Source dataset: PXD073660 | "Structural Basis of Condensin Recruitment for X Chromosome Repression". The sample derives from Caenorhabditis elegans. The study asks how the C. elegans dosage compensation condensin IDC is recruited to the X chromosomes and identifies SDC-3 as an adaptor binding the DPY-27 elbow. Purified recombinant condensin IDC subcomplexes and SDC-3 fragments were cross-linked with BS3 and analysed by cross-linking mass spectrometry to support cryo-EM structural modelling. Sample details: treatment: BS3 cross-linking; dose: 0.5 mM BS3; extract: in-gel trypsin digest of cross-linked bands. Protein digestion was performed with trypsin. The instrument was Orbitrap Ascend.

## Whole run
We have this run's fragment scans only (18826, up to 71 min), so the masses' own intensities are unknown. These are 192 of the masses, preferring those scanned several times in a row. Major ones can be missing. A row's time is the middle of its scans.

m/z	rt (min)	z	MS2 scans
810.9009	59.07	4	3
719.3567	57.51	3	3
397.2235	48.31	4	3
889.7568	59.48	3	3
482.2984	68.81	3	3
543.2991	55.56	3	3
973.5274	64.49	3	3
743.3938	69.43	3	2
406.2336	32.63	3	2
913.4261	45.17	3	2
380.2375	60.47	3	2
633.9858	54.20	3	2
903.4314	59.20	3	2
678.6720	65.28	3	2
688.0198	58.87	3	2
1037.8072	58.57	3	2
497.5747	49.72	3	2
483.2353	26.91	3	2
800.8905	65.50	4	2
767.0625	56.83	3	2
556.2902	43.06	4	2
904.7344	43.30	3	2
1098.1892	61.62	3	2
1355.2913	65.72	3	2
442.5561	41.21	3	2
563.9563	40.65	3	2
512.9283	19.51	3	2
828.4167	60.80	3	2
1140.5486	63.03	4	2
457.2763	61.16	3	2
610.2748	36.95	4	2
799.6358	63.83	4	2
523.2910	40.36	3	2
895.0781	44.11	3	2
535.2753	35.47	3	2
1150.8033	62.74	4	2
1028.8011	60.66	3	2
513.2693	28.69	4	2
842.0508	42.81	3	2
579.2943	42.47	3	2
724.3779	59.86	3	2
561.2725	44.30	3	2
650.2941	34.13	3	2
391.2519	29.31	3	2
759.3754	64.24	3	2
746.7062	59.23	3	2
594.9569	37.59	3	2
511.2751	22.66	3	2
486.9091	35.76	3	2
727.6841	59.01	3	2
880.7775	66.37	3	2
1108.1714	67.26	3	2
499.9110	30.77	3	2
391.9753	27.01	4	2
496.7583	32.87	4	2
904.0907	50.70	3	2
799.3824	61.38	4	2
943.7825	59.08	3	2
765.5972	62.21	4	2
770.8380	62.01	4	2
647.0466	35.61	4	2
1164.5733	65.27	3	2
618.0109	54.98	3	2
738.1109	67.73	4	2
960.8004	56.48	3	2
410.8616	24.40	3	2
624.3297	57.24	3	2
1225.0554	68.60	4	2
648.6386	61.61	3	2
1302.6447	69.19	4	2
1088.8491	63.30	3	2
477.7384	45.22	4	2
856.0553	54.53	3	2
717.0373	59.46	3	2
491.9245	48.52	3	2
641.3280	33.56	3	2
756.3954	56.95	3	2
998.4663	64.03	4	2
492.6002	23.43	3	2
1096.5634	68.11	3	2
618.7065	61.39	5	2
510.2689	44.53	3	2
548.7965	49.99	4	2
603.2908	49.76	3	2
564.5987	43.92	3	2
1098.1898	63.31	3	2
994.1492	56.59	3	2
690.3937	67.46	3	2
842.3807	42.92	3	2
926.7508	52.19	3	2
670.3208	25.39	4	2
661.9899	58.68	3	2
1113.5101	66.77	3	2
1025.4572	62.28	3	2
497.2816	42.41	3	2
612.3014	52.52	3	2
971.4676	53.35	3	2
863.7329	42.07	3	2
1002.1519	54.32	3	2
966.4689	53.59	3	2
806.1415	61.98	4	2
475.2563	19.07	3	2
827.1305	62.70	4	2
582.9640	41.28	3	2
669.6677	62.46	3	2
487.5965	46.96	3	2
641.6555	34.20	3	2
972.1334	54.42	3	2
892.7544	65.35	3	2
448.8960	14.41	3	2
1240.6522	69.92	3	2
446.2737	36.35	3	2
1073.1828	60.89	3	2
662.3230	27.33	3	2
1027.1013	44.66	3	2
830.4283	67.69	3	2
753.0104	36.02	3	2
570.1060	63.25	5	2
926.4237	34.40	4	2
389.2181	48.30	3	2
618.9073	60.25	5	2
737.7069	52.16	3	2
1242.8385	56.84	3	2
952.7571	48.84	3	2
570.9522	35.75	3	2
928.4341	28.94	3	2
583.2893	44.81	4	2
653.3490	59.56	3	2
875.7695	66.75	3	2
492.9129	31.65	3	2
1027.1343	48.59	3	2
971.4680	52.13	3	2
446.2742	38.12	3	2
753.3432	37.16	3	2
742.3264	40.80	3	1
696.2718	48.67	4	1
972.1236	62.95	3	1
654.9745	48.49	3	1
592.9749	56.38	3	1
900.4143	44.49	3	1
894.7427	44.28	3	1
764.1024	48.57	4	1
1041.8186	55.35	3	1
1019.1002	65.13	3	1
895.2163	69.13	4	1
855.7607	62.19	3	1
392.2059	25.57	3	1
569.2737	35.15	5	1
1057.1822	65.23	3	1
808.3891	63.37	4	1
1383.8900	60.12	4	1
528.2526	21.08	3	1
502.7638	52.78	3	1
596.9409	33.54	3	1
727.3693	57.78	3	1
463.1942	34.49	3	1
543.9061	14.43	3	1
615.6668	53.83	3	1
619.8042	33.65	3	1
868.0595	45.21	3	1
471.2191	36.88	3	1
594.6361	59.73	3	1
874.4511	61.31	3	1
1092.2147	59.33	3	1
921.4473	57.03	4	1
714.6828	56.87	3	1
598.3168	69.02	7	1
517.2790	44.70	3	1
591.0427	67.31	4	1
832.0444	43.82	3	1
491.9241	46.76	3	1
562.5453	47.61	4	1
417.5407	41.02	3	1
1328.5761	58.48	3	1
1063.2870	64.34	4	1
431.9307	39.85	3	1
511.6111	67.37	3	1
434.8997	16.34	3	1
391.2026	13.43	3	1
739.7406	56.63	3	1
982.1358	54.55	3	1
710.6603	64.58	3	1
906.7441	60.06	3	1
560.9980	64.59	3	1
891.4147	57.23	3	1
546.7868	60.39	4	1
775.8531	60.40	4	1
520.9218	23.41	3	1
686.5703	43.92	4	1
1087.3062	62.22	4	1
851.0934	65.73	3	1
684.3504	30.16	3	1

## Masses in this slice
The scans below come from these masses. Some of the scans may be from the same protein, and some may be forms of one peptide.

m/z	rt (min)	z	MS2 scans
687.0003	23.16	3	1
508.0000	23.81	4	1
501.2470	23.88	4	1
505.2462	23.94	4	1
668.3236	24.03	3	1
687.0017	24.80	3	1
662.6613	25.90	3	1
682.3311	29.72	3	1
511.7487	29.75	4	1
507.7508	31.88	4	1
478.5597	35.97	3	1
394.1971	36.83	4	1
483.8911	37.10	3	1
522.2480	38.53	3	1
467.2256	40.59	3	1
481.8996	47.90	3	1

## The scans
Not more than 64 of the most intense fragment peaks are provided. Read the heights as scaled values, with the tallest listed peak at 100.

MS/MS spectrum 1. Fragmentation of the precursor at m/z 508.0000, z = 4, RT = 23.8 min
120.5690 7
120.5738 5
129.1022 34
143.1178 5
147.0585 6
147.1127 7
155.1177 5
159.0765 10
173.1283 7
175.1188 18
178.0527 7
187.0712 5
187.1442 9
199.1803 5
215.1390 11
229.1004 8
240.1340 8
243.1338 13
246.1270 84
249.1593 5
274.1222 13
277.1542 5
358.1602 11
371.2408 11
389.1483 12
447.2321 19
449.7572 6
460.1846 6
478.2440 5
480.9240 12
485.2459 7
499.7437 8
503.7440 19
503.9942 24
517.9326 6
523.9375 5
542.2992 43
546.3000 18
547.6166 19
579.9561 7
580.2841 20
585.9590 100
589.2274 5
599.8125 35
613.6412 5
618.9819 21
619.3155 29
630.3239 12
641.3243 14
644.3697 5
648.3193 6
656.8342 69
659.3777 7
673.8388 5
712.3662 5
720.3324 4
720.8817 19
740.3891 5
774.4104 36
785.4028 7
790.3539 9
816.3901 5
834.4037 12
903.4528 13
Marked peaks:
a1: 147.0585
internal DA-CO: 159.0765
y1: 175.1188
internal DA: 187.0712
a2: 246.1270
b2: 274.1222
y3: 371.2408
b3: 389.1483
y7^2+: 449.7572
b4: 460.1846
y12^3+: 480.9240
precursor-NH3^4+: 503.7440
precursor-NH3^4+ isotope: 503.9942
y13^3+: 523.9375
y9^2+: 542.2992
y14^3+: 547.6166
y15^3+: 585.9590
b5: 589.2274
y10^2+: 599.8125
y16^3+: 618.9819
y16^3+ isotope: 619.3155
y11-NH3^2+: 648.3193
y11^2+: 656.8342
y12-NH3^2+: 712.3662
y12^2+: 720.8817
y13^2+: 785.4028
Top hit: [+43.0058]-MVDAEKNDANIREEPVR, 0.75; else other, 0.25

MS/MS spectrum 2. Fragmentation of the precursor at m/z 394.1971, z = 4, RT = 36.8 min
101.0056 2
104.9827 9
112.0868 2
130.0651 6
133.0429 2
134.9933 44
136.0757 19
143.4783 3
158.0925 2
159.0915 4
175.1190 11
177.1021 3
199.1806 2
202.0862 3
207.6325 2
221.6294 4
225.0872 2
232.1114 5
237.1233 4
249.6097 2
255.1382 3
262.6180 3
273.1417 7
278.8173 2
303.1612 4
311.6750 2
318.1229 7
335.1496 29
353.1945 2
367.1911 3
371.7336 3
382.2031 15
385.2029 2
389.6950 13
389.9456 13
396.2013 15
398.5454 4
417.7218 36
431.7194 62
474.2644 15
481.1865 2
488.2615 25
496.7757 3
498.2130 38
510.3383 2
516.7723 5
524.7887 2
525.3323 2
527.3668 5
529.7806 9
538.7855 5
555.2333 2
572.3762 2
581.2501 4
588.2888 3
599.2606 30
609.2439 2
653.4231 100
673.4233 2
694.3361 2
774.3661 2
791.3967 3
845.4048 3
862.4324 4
Marked peaks:
Imm-R-NH3: 112.0868
Imm-C(cam): 133.0429
Imm-Y: 136.0757
y1-NH3: 158.0925
Imm-W: 159.0915
y1: 175.1190
b3^2+: 221.6294
y3^2+: 249.6097
b4^2+: 303.1612
y2-NH3: 318.1229
y2: 335.1496
precursor-H2O^4+: 389.6950
precursor-NH3^4+: 389.9456
b5^2+: 396.2013
b6^2+: 431.7194
y3-NH3: 481.1865
b7^2+: 488.2615
y3: 498.2130
b8-H2O^2+: 529.7806
b8^2+: 538.7855
y4-H2O: 581.2501
b4-NH3: 588.2888
y4: 599.2606
y5-H2O: 694.3361
b5-NH3: 774.3661
b5: 791.3967
b6-NH3: 845.4048
b6: 862.4324
Top hit: RREYWALTYC[+57.0215]R, 0.99

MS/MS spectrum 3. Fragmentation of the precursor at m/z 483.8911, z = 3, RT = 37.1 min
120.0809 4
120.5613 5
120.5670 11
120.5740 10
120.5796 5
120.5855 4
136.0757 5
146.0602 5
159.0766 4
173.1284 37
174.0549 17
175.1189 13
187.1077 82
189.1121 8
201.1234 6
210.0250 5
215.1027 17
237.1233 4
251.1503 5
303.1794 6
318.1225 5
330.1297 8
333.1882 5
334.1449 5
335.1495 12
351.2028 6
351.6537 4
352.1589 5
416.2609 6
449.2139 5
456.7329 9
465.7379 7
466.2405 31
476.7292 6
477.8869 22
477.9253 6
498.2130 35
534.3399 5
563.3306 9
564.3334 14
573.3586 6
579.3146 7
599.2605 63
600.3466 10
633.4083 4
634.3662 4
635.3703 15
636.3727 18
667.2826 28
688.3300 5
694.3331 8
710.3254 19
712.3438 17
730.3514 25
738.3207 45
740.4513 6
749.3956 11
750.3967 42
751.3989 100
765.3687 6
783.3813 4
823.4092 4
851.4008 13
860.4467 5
Relative to scan 2, the neutral mass is about 124.11 Da lighter. Recurring here: scan 2's y1, y2, y3 and y4. Shifted by that mass, divided by the ion's charge: scan 2's b5 to 667.2826 (b4 here), b5^2+ to 334.1449 (b4^2+ here), b6 to 738.3207 (b5 here), b8^2+ to 476.7292 (b7^2+ here).
Marked peaks:
Imm-Y: 136.0757
y1: 175.1189
y2-NH3: 318.1225
b4^2+: 334.1449
y2: 335.1495
b3: 449.2139
b7^2+: 476.7292
precursor-H2O^3+: 477.8869
y3: 498.2130
y4: 599.2605
b4: 667.2826
y5-H2O: 694.3331
a5: 710.3254
y5: 712.3438
b5: 738.3207
y6-H2O: 765.3687
y6: 783.3813
a6: 823.4092
b6: 851.4008
Top hit: REYW[+31.9898]ALTYC[+57.0215]R, 0.90

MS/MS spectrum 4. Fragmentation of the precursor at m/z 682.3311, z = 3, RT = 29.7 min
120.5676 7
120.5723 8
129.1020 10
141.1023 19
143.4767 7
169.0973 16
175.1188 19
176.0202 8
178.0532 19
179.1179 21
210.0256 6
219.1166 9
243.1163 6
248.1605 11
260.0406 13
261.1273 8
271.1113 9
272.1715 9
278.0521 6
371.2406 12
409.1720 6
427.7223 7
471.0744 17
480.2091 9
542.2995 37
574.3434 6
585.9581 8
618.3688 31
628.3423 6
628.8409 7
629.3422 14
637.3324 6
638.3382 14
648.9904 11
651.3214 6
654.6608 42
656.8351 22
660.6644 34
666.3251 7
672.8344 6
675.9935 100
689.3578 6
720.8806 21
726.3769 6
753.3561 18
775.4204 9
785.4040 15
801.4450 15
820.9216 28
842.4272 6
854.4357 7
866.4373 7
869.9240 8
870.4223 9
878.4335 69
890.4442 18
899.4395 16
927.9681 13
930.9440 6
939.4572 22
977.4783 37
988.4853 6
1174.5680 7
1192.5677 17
Marked peaks: none made
Top hit: no confident match

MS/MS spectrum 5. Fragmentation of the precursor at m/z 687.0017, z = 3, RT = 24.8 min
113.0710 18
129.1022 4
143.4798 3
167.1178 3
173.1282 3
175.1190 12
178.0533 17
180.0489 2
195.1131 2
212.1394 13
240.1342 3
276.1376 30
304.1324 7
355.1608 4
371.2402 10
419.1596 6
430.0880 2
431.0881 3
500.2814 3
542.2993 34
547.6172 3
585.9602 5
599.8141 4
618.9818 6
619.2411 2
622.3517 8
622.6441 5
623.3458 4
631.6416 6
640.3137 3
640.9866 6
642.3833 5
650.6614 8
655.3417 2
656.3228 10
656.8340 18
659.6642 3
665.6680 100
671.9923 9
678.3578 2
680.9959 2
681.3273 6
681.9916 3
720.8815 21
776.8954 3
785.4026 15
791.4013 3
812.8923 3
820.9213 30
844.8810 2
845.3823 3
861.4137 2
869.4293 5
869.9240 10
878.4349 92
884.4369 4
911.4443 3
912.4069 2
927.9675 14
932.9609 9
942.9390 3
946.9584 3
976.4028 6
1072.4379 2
Marked peaks:
y1: 175.1190
b2-CH4SO: 240.1342
a2: 276.1376
b2: 304.1324
b3-CH4SO: 355.1608
y3: 371.2402
b3: 419.1596
y4: 500.2814
y9^2+: 542.2993
y14^3+: 547.6172
y15^3+: 585.9602
y10^2+: 599.8141
y16^3+: 618.9818
b5: 619.2411
y11^2+: 656.8340
precursor-CH4SO^3+: 665.6680
precursor-H2O^3+: 680.9959
precursor-NH3^3+: 681.3273
y12^2+: 720.8815
y13-NH3^2+: 776.8954
y13^2+: 785.4026
y14^2+: 820.9213
b14^2+: 844.8810
b14^2+ isotope: 845.3823
y15-H2O^2+: 869.4293
y15-NH3^2+: 869.9240
y15^2+: 878.4349
b8-CH4SO: 912.4069
y16^2+: 927.9675
b16^2+: 942.9390
b8: 976.4028
Top hit: [+57.0215]-M[+15.9949]VDAEKNDANIREEPVR, 0.90

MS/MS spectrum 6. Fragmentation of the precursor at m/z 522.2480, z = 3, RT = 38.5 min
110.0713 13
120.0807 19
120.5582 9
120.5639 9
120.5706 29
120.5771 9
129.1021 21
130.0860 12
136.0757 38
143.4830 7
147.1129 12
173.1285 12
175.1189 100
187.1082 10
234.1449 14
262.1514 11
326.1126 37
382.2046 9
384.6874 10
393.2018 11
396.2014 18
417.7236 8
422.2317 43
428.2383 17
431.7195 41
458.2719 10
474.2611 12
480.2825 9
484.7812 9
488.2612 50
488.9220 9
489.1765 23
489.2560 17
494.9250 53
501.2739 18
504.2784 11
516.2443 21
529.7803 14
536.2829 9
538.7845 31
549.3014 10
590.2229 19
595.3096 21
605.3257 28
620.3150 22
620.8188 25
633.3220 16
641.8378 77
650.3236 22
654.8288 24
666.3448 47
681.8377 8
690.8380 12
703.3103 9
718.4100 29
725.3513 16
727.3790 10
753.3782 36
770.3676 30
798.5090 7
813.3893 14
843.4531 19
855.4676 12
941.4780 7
Relative to scan 2, the neutral mass is about 9.04 Da lighter. Recurring here: that scan's b5^2+, b6^2+, b7^2+, b8^2+ and y1. Moved by the same mass: that scan's y2 to 326.1126, y3 to 489.1765, y4 to 590.2229.
Marked peaks:
Imm-Y: 136.0757
y1: 175.1189
y2: 326.1126
b5^2+: 396.2014
b6^2+: 431.7195
b7^2+: 488.2612
y3: 489.1765
precursor-H2O^3+: 516.2443
b8-H2O^2+: 529.7803
b8^2+: 538.7845
y4: 590.2229
b9^2+: 620.3150
b9^2+ isotope: 620.8188
y5: 703.3103
Top hit: RREYWALTYC[+47.9847]R, 0.90

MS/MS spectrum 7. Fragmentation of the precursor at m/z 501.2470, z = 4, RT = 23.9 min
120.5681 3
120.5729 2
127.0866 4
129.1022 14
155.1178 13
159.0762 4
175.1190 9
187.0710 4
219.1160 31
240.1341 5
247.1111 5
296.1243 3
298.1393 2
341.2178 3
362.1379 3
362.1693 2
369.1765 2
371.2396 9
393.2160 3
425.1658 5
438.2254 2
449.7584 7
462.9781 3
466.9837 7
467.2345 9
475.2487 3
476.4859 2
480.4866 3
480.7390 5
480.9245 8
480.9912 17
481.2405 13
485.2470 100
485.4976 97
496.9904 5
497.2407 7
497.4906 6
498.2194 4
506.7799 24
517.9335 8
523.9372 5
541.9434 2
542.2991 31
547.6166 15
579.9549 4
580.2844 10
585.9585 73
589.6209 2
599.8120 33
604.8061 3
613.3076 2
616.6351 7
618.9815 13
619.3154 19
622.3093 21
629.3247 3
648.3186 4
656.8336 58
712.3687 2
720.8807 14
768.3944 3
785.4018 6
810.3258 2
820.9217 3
Against scan 5, the neutral mass is about 57.02 Da lighter. The peaks in common include that scan's y10^2+, y11^2+, y12^2+, y13^2+, y14^2+, y14^3+, y15^3+ and y16^3+. Shifted by that mass: scan 5's b2 to 247.1111, b3 to 362.1379.
Marked peaks:
internal DA-CO: 159.0762
y1: 175.1190
internal DA: 187.0710
a2: 219.1160
b2: 247.1111
b3-CH4SO: 298.1393
b3: 362.1379
b4-CH4SO: 369.1765
y3: 371.2396
y6^2+: 393.2160
y11^3+: 438.2254
y7^2+: 449.7584
y12^3+: 480.9245
precursor-CH4SO^4+: 485.2470
precursor-CH4SO^4+ isotope: 485.4976
precursor-NH3^4+: 496.9904
precursor-NH3^4+ isotope: 497.2407
precursor-NH3^4+ 2nd isotope: 497.4906
b5-CH4SO: 498.2194
y8^2+: 506.7799
y13^3+: 523.9372
y9^2+: 542.2991
y14^3+: 547.6166
y15^3+: 585.9585
y10^2+: 599.8120
y16^3+: 618.9815
y16^3+ isotope: 619.3154
y5: 629.3247
y11-NH3^2+: 648.3186
y11^2+: 656.8336
y12-NH3^2+: 712.3687
y12^2+: 720.8807
y6-NH3: 768.3944
y13^2+: 785.4018
y14^2+: 820.9217
Top hit: M[+15.9949]VDAEKNDANIREEPVR, 0.99

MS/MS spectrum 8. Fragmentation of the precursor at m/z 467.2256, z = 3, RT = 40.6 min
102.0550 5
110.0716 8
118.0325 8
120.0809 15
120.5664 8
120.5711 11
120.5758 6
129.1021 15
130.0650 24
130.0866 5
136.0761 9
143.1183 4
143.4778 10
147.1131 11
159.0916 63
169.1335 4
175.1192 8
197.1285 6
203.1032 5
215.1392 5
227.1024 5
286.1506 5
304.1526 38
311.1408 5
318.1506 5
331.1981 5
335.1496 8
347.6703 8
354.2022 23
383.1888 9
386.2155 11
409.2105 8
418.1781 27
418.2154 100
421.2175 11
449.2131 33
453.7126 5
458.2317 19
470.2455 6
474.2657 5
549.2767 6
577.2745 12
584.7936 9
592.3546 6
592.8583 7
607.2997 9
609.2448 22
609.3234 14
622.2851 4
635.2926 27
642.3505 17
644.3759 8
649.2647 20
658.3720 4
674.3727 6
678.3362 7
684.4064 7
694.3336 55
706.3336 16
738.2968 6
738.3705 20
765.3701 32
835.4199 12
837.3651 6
Relative to scan 3, this peptide measures about 50.00 Da lighter. Recurring here: that scan's b3, y1 and y2.
Marked peaks:
Imm-E: 102.0550
Imm-Y: 136.0761
Imm-W: 159.0916
y1: 175.1192
b2: 286.1506
b4^2+: 318.1506
y2: 335.1496
y5^2+: 347.6703
y6^2+: 383.1888
a3: 421.2175
b3: 449.2131
a4: 607.2997
y9^2+: 622.2851
b4: 635.2926
a5: 678.3362
y5: 694.3336
b5: 706.3336
y6: 765.3701
Top hit: REYWALT[-18.0106]YC[+57.0215]R, 0.85; else other, 0.15

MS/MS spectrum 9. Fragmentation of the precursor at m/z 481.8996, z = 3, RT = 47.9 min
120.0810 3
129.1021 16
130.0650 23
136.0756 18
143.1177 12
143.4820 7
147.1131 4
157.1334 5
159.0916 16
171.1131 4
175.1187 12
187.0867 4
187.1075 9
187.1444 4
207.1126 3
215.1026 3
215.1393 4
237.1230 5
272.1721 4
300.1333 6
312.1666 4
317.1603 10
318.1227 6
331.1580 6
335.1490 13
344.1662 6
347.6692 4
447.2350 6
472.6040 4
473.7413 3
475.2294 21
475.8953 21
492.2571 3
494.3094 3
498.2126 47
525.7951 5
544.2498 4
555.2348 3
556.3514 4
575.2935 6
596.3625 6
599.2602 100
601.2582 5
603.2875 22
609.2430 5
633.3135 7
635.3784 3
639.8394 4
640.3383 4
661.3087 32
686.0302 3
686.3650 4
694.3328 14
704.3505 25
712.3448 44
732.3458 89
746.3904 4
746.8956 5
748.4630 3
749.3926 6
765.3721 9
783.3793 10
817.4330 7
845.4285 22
Against scan 3, the neutral mass is about 5.97 Da lighter. Recurring here: that scan's y1, y2, y3, y4, y5 and y6. Shifted by that mass, divided by the ion's charge: that scan's b4 to 661.3087, b4^2+ to 331.1580, b5 to 732.3458, b6 to 845.4285, b7^2+ to 473.7413.
Marked peaks:
Imm-Y: 136.0756
Imm-W: 159.0916
y1: 175.1187
internal LT-CO: 187.1444
internal LT: 215.1393
y4^2+: 300.1333
b2: 312.1666
y2-NH3: 318.1227
b4^2+: 331.1580
y2: 335.1490
y5-H2O^2+: 347.6692
a3: 447.2350
b7^2+: 473.7413
b3: 475.2294
precursor-H2O^3+: 475.8953
y3: 498.2126
y4: 599.2602
a4: 633.3135
b4: 661.3087
y5-H2O: 694.3328
a5: 704.3505
y5: 712.3448
b5: 732.3458
y6-H2O: 765.3721
y6: 783.3793
a6: 817.4330
b6: 845.4285
Top hit: [+26.0157]-REYWALTYC[+57.0215]R, 0.80; else other, 0.20

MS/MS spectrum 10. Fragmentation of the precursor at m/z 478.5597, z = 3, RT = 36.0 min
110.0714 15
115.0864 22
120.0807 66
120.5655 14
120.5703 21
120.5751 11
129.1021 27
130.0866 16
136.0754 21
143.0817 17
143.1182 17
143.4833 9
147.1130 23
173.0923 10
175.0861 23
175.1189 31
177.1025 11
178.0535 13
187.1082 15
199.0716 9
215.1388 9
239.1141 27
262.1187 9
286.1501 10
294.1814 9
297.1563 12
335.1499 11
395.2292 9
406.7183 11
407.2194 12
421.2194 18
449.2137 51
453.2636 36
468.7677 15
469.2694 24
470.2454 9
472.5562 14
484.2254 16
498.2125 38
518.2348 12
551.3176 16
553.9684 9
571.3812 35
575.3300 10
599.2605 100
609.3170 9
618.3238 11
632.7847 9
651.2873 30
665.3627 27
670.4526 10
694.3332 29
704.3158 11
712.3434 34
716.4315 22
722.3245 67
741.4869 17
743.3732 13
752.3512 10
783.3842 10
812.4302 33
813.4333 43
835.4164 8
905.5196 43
Relative to scan 3, the neutral mass is about 15.99 Da lighter. Shared peaks include scan 3's b3, y1, y2, y3, y4, y5 and y6. Shifted by that mass: that scan's b4 to 651.2873, b5 to 722.3245, b6 to 835.4164.
Marked peaks:
Imm-Y: 136.0754
y1: 175.1189
b2: 286.1501
y2: 335.1499
a3: 421.2194
b3: 449.2137
precursor-H2O^3+: 472.5562
y7-H2O^2+: 484.2254
y3: 498.2125
y4: 599.2605
b4: 651.2873
y5-H2O: 694.3332
b5-H2O: 704.3158
y5: 712.3434
b5: 722.3245
y6: 783.3842
b6: 835.4164
Top hit: REYW[+15.9949]ALTYC[+57.0215]R, 0.90

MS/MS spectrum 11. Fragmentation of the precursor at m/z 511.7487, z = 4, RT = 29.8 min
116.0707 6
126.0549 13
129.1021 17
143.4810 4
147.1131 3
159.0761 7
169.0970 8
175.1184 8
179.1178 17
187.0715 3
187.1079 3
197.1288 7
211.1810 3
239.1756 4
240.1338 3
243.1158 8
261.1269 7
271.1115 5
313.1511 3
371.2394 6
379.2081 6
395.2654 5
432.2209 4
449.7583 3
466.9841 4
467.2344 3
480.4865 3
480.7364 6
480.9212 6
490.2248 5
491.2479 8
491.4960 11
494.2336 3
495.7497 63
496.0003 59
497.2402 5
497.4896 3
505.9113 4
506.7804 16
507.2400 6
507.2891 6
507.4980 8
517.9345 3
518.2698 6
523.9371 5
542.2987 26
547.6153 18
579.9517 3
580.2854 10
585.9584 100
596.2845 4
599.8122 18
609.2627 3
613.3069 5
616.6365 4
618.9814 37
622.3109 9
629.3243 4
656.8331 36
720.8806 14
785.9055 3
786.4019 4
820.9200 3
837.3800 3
Relative to scan 5, the neutral mass is about 15.02 Da lighter. Recurring here: scan 5's y9^2+, y10^2+, y11^2+, y12^2+, y14^2+, y14^3+, y15^3+ and y16^3+. Moved by the same mass, divided by the ion's charge: that scan's b14^2+ to 837.3800.
Marked peaks:
internal DA-CO: 159.0761
y1: 175.1184
internal DA: 187.0715
internal PV: 197.1288
a2: 261.1269
b2-H2O: 271.1115
y3: 371.2394
y7^2+: 449.7583
y12^3+: 480.9212
precursor-CH4SO^4+: 495.7497
precursor-CH4SO^4+ isotope: 496.0003
y8^2+: 506.7804
y13^3+: 523.9371
y9^2+: 542.2987
y14^3+: 547.6153
y15^3+: 585.9584
y10^2+: 599.8122
y16^3+: 618.9814
y5: 629.3243
y11^2+: 656.8331
y12^2+: 720.8806
y14^2+: 820.9200
b14^2+: 837.3800
Top hit: [+42.0106]-M[+15.9949]VDAEKNDANIREEPVR, 0.80; else other, 0.20

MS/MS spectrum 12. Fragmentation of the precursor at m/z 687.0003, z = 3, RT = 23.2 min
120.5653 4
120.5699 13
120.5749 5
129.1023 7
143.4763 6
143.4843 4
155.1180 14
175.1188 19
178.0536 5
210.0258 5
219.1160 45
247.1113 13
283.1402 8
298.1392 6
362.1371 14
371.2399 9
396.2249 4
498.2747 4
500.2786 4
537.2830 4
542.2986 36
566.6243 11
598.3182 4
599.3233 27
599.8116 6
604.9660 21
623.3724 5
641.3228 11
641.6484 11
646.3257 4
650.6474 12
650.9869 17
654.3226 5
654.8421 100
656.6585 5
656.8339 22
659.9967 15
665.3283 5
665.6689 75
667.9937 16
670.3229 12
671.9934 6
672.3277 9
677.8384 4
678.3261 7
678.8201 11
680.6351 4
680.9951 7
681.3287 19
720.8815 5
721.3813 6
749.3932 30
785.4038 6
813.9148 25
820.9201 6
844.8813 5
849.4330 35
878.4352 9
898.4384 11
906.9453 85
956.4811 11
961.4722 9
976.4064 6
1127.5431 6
Same precursor as scan 5, but 2 min earlier. A modification may sit on another residue here, which would move the fragments between the two sites. The peaks in common include scan 5's b8, b14^2+, y1, y3, y4, y9^2+, y10^2+ and y11^2+.
Marked peaks:
y1: 175.1188
a2: 219.1160
b2: 247.1113
b3-CH4SO: 298.1392
b3: 362.1371
y3: 371.2399
y4: 500.2786
y9^2+: 542.2986
y14^3+: 566.6243
y10^2+: 599.8116
y15^3+: 604.9660
y11^2+: 656.8339
precursor-CH4SO^3+: 665.6689
precursor-H2O^3+: 680.9951
precursor-NH3^3+: 681.3287
y12^2+: 749.3932
y13^2+: 813.9148
b14^2+: 844.8813
y14^2+: 849.4330
y15-NH3^2+: 898.4384
y15^2+: 906.9453
y16^2+: 956.4811
b8: 976.4064
Top hit: M[+15.9949]VDAEK[+57.0215]NDANIREEPVR, 0.65; else M[+15.9949]VDAE[+57.0215]KNDANIREEPVR, 0.10; else other, 0.25
The peaks do not settle the modification site.

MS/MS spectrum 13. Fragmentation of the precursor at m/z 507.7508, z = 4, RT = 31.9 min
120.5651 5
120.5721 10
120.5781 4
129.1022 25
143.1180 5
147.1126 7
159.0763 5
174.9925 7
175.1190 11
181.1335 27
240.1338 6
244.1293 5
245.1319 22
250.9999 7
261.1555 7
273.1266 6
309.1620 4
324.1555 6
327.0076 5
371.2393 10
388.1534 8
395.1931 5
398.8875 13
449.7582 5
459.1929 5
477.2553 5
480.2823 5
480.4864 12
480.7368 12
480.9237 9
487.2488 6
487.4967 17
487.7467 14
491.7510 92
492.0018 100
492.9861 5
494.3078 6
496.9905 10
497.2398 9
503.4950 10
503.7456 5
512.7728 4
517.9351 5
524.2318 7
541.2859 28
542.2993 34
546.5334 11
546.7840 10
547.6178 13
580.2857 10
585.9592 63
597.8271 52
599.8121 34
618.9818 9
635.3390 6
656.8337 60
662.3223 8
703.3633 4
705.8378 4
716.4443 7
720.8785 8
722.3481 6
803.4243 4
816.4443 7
Compared with scan 7, the neutral mass is about 26.02 Da heavier. Shared peaks include scan 7's y9^2+, y10^2+, y11^2+, y12^2+, y12^3+, y14^3+, y15^3+ and y16^3+. Moved by the same mass: scan 7's b2 to 273.1266, b3 to 388.1534.
Marked peaks:
y1: 175.1190
a2: 245.1319
b2: 273.1266
b3-CH4SO: 324.1555
y3: 371.2393
b3: 388.1534
b4-CH4SO: 395.1931
y7^2+: 449.7582
b4: 459.1929
y12^3+: 480.9237
precursor-CH4SO^4+: 491.7510
precursor-CH4SO^4+ isotope: 492.0018
precursor-NH3^4+: 503.4950
precursor-NH3^4+ isotope: 503.7456
b5-CH4SO: 524.2318
y9^2+: 542.2993
y14^3+: 547.6178
y15^3+: 585.9592
y10^2+: 599.8121
y16^3+: 618.9818
y11^2+: 656.8337
y12^2+: 720.8785
Top hit: [+26.0157]-M[+15.9949]VDAEKNDANIREEPVR, 0.85; else other, 0.15

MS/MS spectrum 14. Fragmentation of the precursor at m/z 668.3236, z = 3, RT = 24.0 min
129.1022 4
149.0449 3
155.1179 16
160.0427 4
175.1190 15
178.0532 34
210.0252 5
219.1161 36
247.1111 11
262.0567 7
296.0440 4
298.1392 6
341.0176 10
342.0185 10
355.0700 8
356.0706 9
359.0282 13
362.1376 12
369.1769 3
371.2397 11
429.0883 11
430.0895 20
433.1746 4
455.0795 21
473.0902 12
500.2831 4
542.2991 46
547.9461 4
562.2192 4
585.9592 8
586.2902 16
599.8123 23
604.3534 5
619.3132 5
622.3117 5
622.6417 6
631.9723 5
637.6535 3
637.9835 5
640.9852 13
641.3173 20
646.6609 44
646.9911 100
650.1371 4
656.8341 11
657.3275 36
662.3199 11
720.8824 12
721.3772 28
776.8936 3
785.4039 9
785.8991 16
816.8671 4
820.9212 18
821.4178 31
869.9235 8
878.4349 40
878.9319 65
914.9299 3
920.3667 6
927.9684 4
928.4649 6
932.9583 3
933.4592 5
Compared with scan 7, this peptide measures about 0.99 Da heavier. The peaks in common include that scan's b2, b3, y1, y3, y9^2+ and y10^2+. Shifted by that mass, divided by the ion's charge: scan 7's y11^2+ to 657.3275, y12^2+ to 721.3772, y13^2+ to 785.8991, y14^2+ to 821.4178, y14^3+ to 547.9461.
Marked peaks:
y1: 175.1190
a2: 219.1161
b2: 247.1111
b3-CH4SO: 298.1392
b3: 362.1376
b4-CH4SO: 369.1769
y3: 371.2397
b4: 433.1746
y4: 500.2831
y9^2+: 542.2991
y14^3+: 547.9461
b5: 562.2192
y15^3+: 586.2902
y10^2+: 599.8123
y16^3+: 619.3132
precursor-CH4SO^3+: 646.9911
y11^2+: 657.3275
precursor-H2O^3+: 662.3199
y12^2+: 721.3772
y13-H2O^2+: 776.8936
y13^2+: 785.8991
b14^2+: 816.8671
y14^2+: 821.4178
y15-H2O^2+: 869.9235
y15^2+: 878.9319
b16^2+: 914.9299
b8: 920.3667
y16^2+: 928.4649
Top hit: M[+15.9949]VDAEKN[+0.9840]DANIREEPVR, 0.98

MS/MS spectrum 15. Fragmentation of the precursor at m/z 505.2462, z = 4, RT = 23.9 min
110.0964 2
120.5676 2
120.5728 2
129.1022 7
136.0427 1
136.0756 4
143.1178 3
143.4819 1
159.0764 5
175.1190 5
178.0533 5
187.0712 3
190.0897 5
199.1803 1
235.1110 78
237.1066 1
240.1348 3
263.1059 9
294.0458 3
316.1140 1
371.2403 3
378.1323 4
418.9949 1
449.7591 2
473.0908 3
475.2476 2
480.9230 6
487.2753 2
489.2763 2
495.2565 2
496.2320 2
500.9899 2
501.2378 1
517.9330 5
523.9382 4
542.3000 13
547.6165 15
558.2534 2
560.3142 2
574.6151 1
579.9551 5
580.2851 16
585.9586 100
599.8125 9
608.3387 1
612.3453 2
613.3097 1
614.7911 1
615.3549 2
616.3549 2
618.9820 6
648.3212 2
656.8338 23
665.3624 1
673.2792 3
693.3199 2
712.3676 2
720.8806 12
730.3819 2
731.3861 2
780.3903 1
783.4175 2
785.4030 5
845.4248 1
Compared with scan 7, this peptide measures about 16.00 Da heavier. Recurring here: scan 7's y11^2+, y12^2+, y12^3+, y13^2+, y13^3+, y14^3+, y15^3+ and y16^3+. Shifted by that mass: scan 7's b2 to 263.1059, b3 to 378.1323.
Marked peaks:
a1: 136.0427
internal DA-CO: 159.0764
y1: 175.1190
internal DA: 187.0712
a2: 235.1110
b2: 263.1059
internal DAE: 316.1140
y3: 371.2403
b3: 378.1323
y7^2+: 449.7591
y12^3+: 480.9230
precursor-NH3^4+: 500.9899
precursor-NH3^4+ isotope: 501.2378
y13^3+: 523.9382
y9^2+: 542.3000
y14^3+: 547.6165
y15^3+: 585.9586
y10^2+: 599.8125
y16^3+: 618.9820
y11-NH3^2+: 648.3212
y11^2+: 656.8338
y12-NH3^2+: 712.3676
y12^2+: 720.8806
y13^2+: 785.4030
Top hit: M[+31.9898]VDAEKNDANIREEPVR, 0.85; else other, 0.15

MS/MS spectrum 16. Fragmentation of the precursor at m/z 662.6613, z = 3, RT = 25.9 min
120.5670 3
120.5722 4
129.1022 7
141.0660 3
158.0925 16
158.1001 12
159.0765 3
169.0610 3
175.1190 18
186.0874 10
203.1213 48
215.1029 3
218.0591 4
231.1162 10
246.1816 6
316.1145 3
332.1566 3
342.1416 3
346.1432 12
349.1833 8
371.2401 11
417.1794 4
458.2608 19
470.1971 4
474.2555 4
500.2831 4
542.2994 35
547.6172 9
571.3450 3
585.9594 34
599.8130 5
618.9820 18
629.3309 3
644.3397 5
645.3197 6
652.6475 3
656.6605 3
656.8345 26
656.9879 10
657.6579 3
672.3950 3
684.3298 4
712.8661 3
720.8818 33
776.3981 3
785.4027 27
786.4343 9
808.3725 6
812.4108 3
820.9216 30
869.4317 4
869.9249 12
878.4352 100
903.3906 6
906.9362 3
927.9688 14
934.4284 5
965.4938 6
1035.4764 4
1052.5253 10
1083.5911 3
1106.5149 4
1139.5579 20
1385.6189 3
Against scan 7, this peptide measures about 16.00 Da lighter. Shared peaks include scan 7's y10^2+, y11^2+, y12^2+, y13^2+, y14^2+, y14^3+, y15^3+ and y16^3+. Shifted by that mass: scan 7's b2 to 231.1162, b3 to 346.1432.
Marked peaks:
y1-NH3: 158.0925
y1: 175.1190
internal AN: 186.0874
a2: 203.1213
internal VD: 215.1029
b2: 231.1162
internal DAE: 316.1145
b3: 346.1432
y3: 371.2401
b4: 417.1794
y4: 500.2831
y9^2+: 542.2994
y14^3+: 547.6172
y15^3+: 585.9594
y10^2+: 599.8130
y16^3+: 618.9820
y5: 629.3309
precursor-H2O^3+: 656.6605
y11^2+: 656.8345
precursor-NH3^3+: 656.9879
y12^2+: 720.8818
y13-H2O^2+: 776.3981
y13^2+: 785.4027
b14^2+: 808.3725
y14-NH3^2+: 812.4108
y14^2+: 820.9216
y15-H2O^2+: 869.4317
y15-NH3^2+: 869.9249
y15^2+: 878.4352
b8: 903.3906
y16^2+: 927.9688
y9: 1083.5911
Top hit: MVDAEKNDANIREEPVR, 0.99

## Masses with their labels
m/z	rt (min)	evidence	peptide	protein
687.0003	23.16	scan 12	M[+15.9949]VDAEK[+57.0215]NDANIREEPVR (uncertain)	dpy-28, if the peptide is right
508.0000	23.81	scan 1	[+43.0058]-MVDAEKNDANIREEPVR (uncertain)	dpy-28, if the peptide is right
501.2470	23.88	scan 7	M[+15.9949]VDAEKNDANIREEPVR	dpy-28
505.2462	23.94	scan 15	M[+31.9898]VDAEKNDANIREEPVR	dpy-28
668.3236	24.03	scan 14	M[+15.9949]VDAEKN[+0.9840]DANIREEPVR	dpy-28
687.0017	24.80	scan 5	[+57.0215]-M[+15.9949]VDAEKNDANIREEPVR	dpy-28
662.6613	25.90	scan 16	MVDAEKNDANIREEPVR	dpy-28
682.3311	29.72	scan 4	unlabelled	-
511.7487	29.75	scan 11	[+42.0106]-M[+15.9949]VDAEKNDANIREEPVR (uncertain)	dpy-28, if the peptide is right
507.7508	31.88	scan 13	[+26.0157]-M[+15.9949]VDAEKNDANIREEPVR	dpy-28
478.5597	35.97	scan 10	REYW[+15.9949]ALTYC[+57.0215]R	dpy-28
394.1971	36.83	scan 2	RREYWALTYC[+57.0215]R	dpy-28
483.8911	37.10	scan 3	REYW[+31.9898]ALTYC[+57.0215]R	dpy-28
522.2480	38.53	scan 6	RREYWALTYC[+47.9847]R	dpy-28
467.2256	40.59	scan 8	REYWALT[-18.0106]YC[+57.0215]R	dpy-28
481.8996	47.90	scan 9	[+26.0157]-REYWALTYC[+57.0215]R (uncertain)	dpy-28, if the peptide is right

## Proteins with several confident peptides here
- Scans 2, 3, 5, 6, 7, 8, 10, 13, 14, 15 and 16: 3 peptides of Condensin complex subunit 1 (dpy-28, Q9U2M1). These scans cover residues 1010-1020 and 1055-1071 of its 1499 residues. Scans 1, 9, 11 and 12 may belong here too.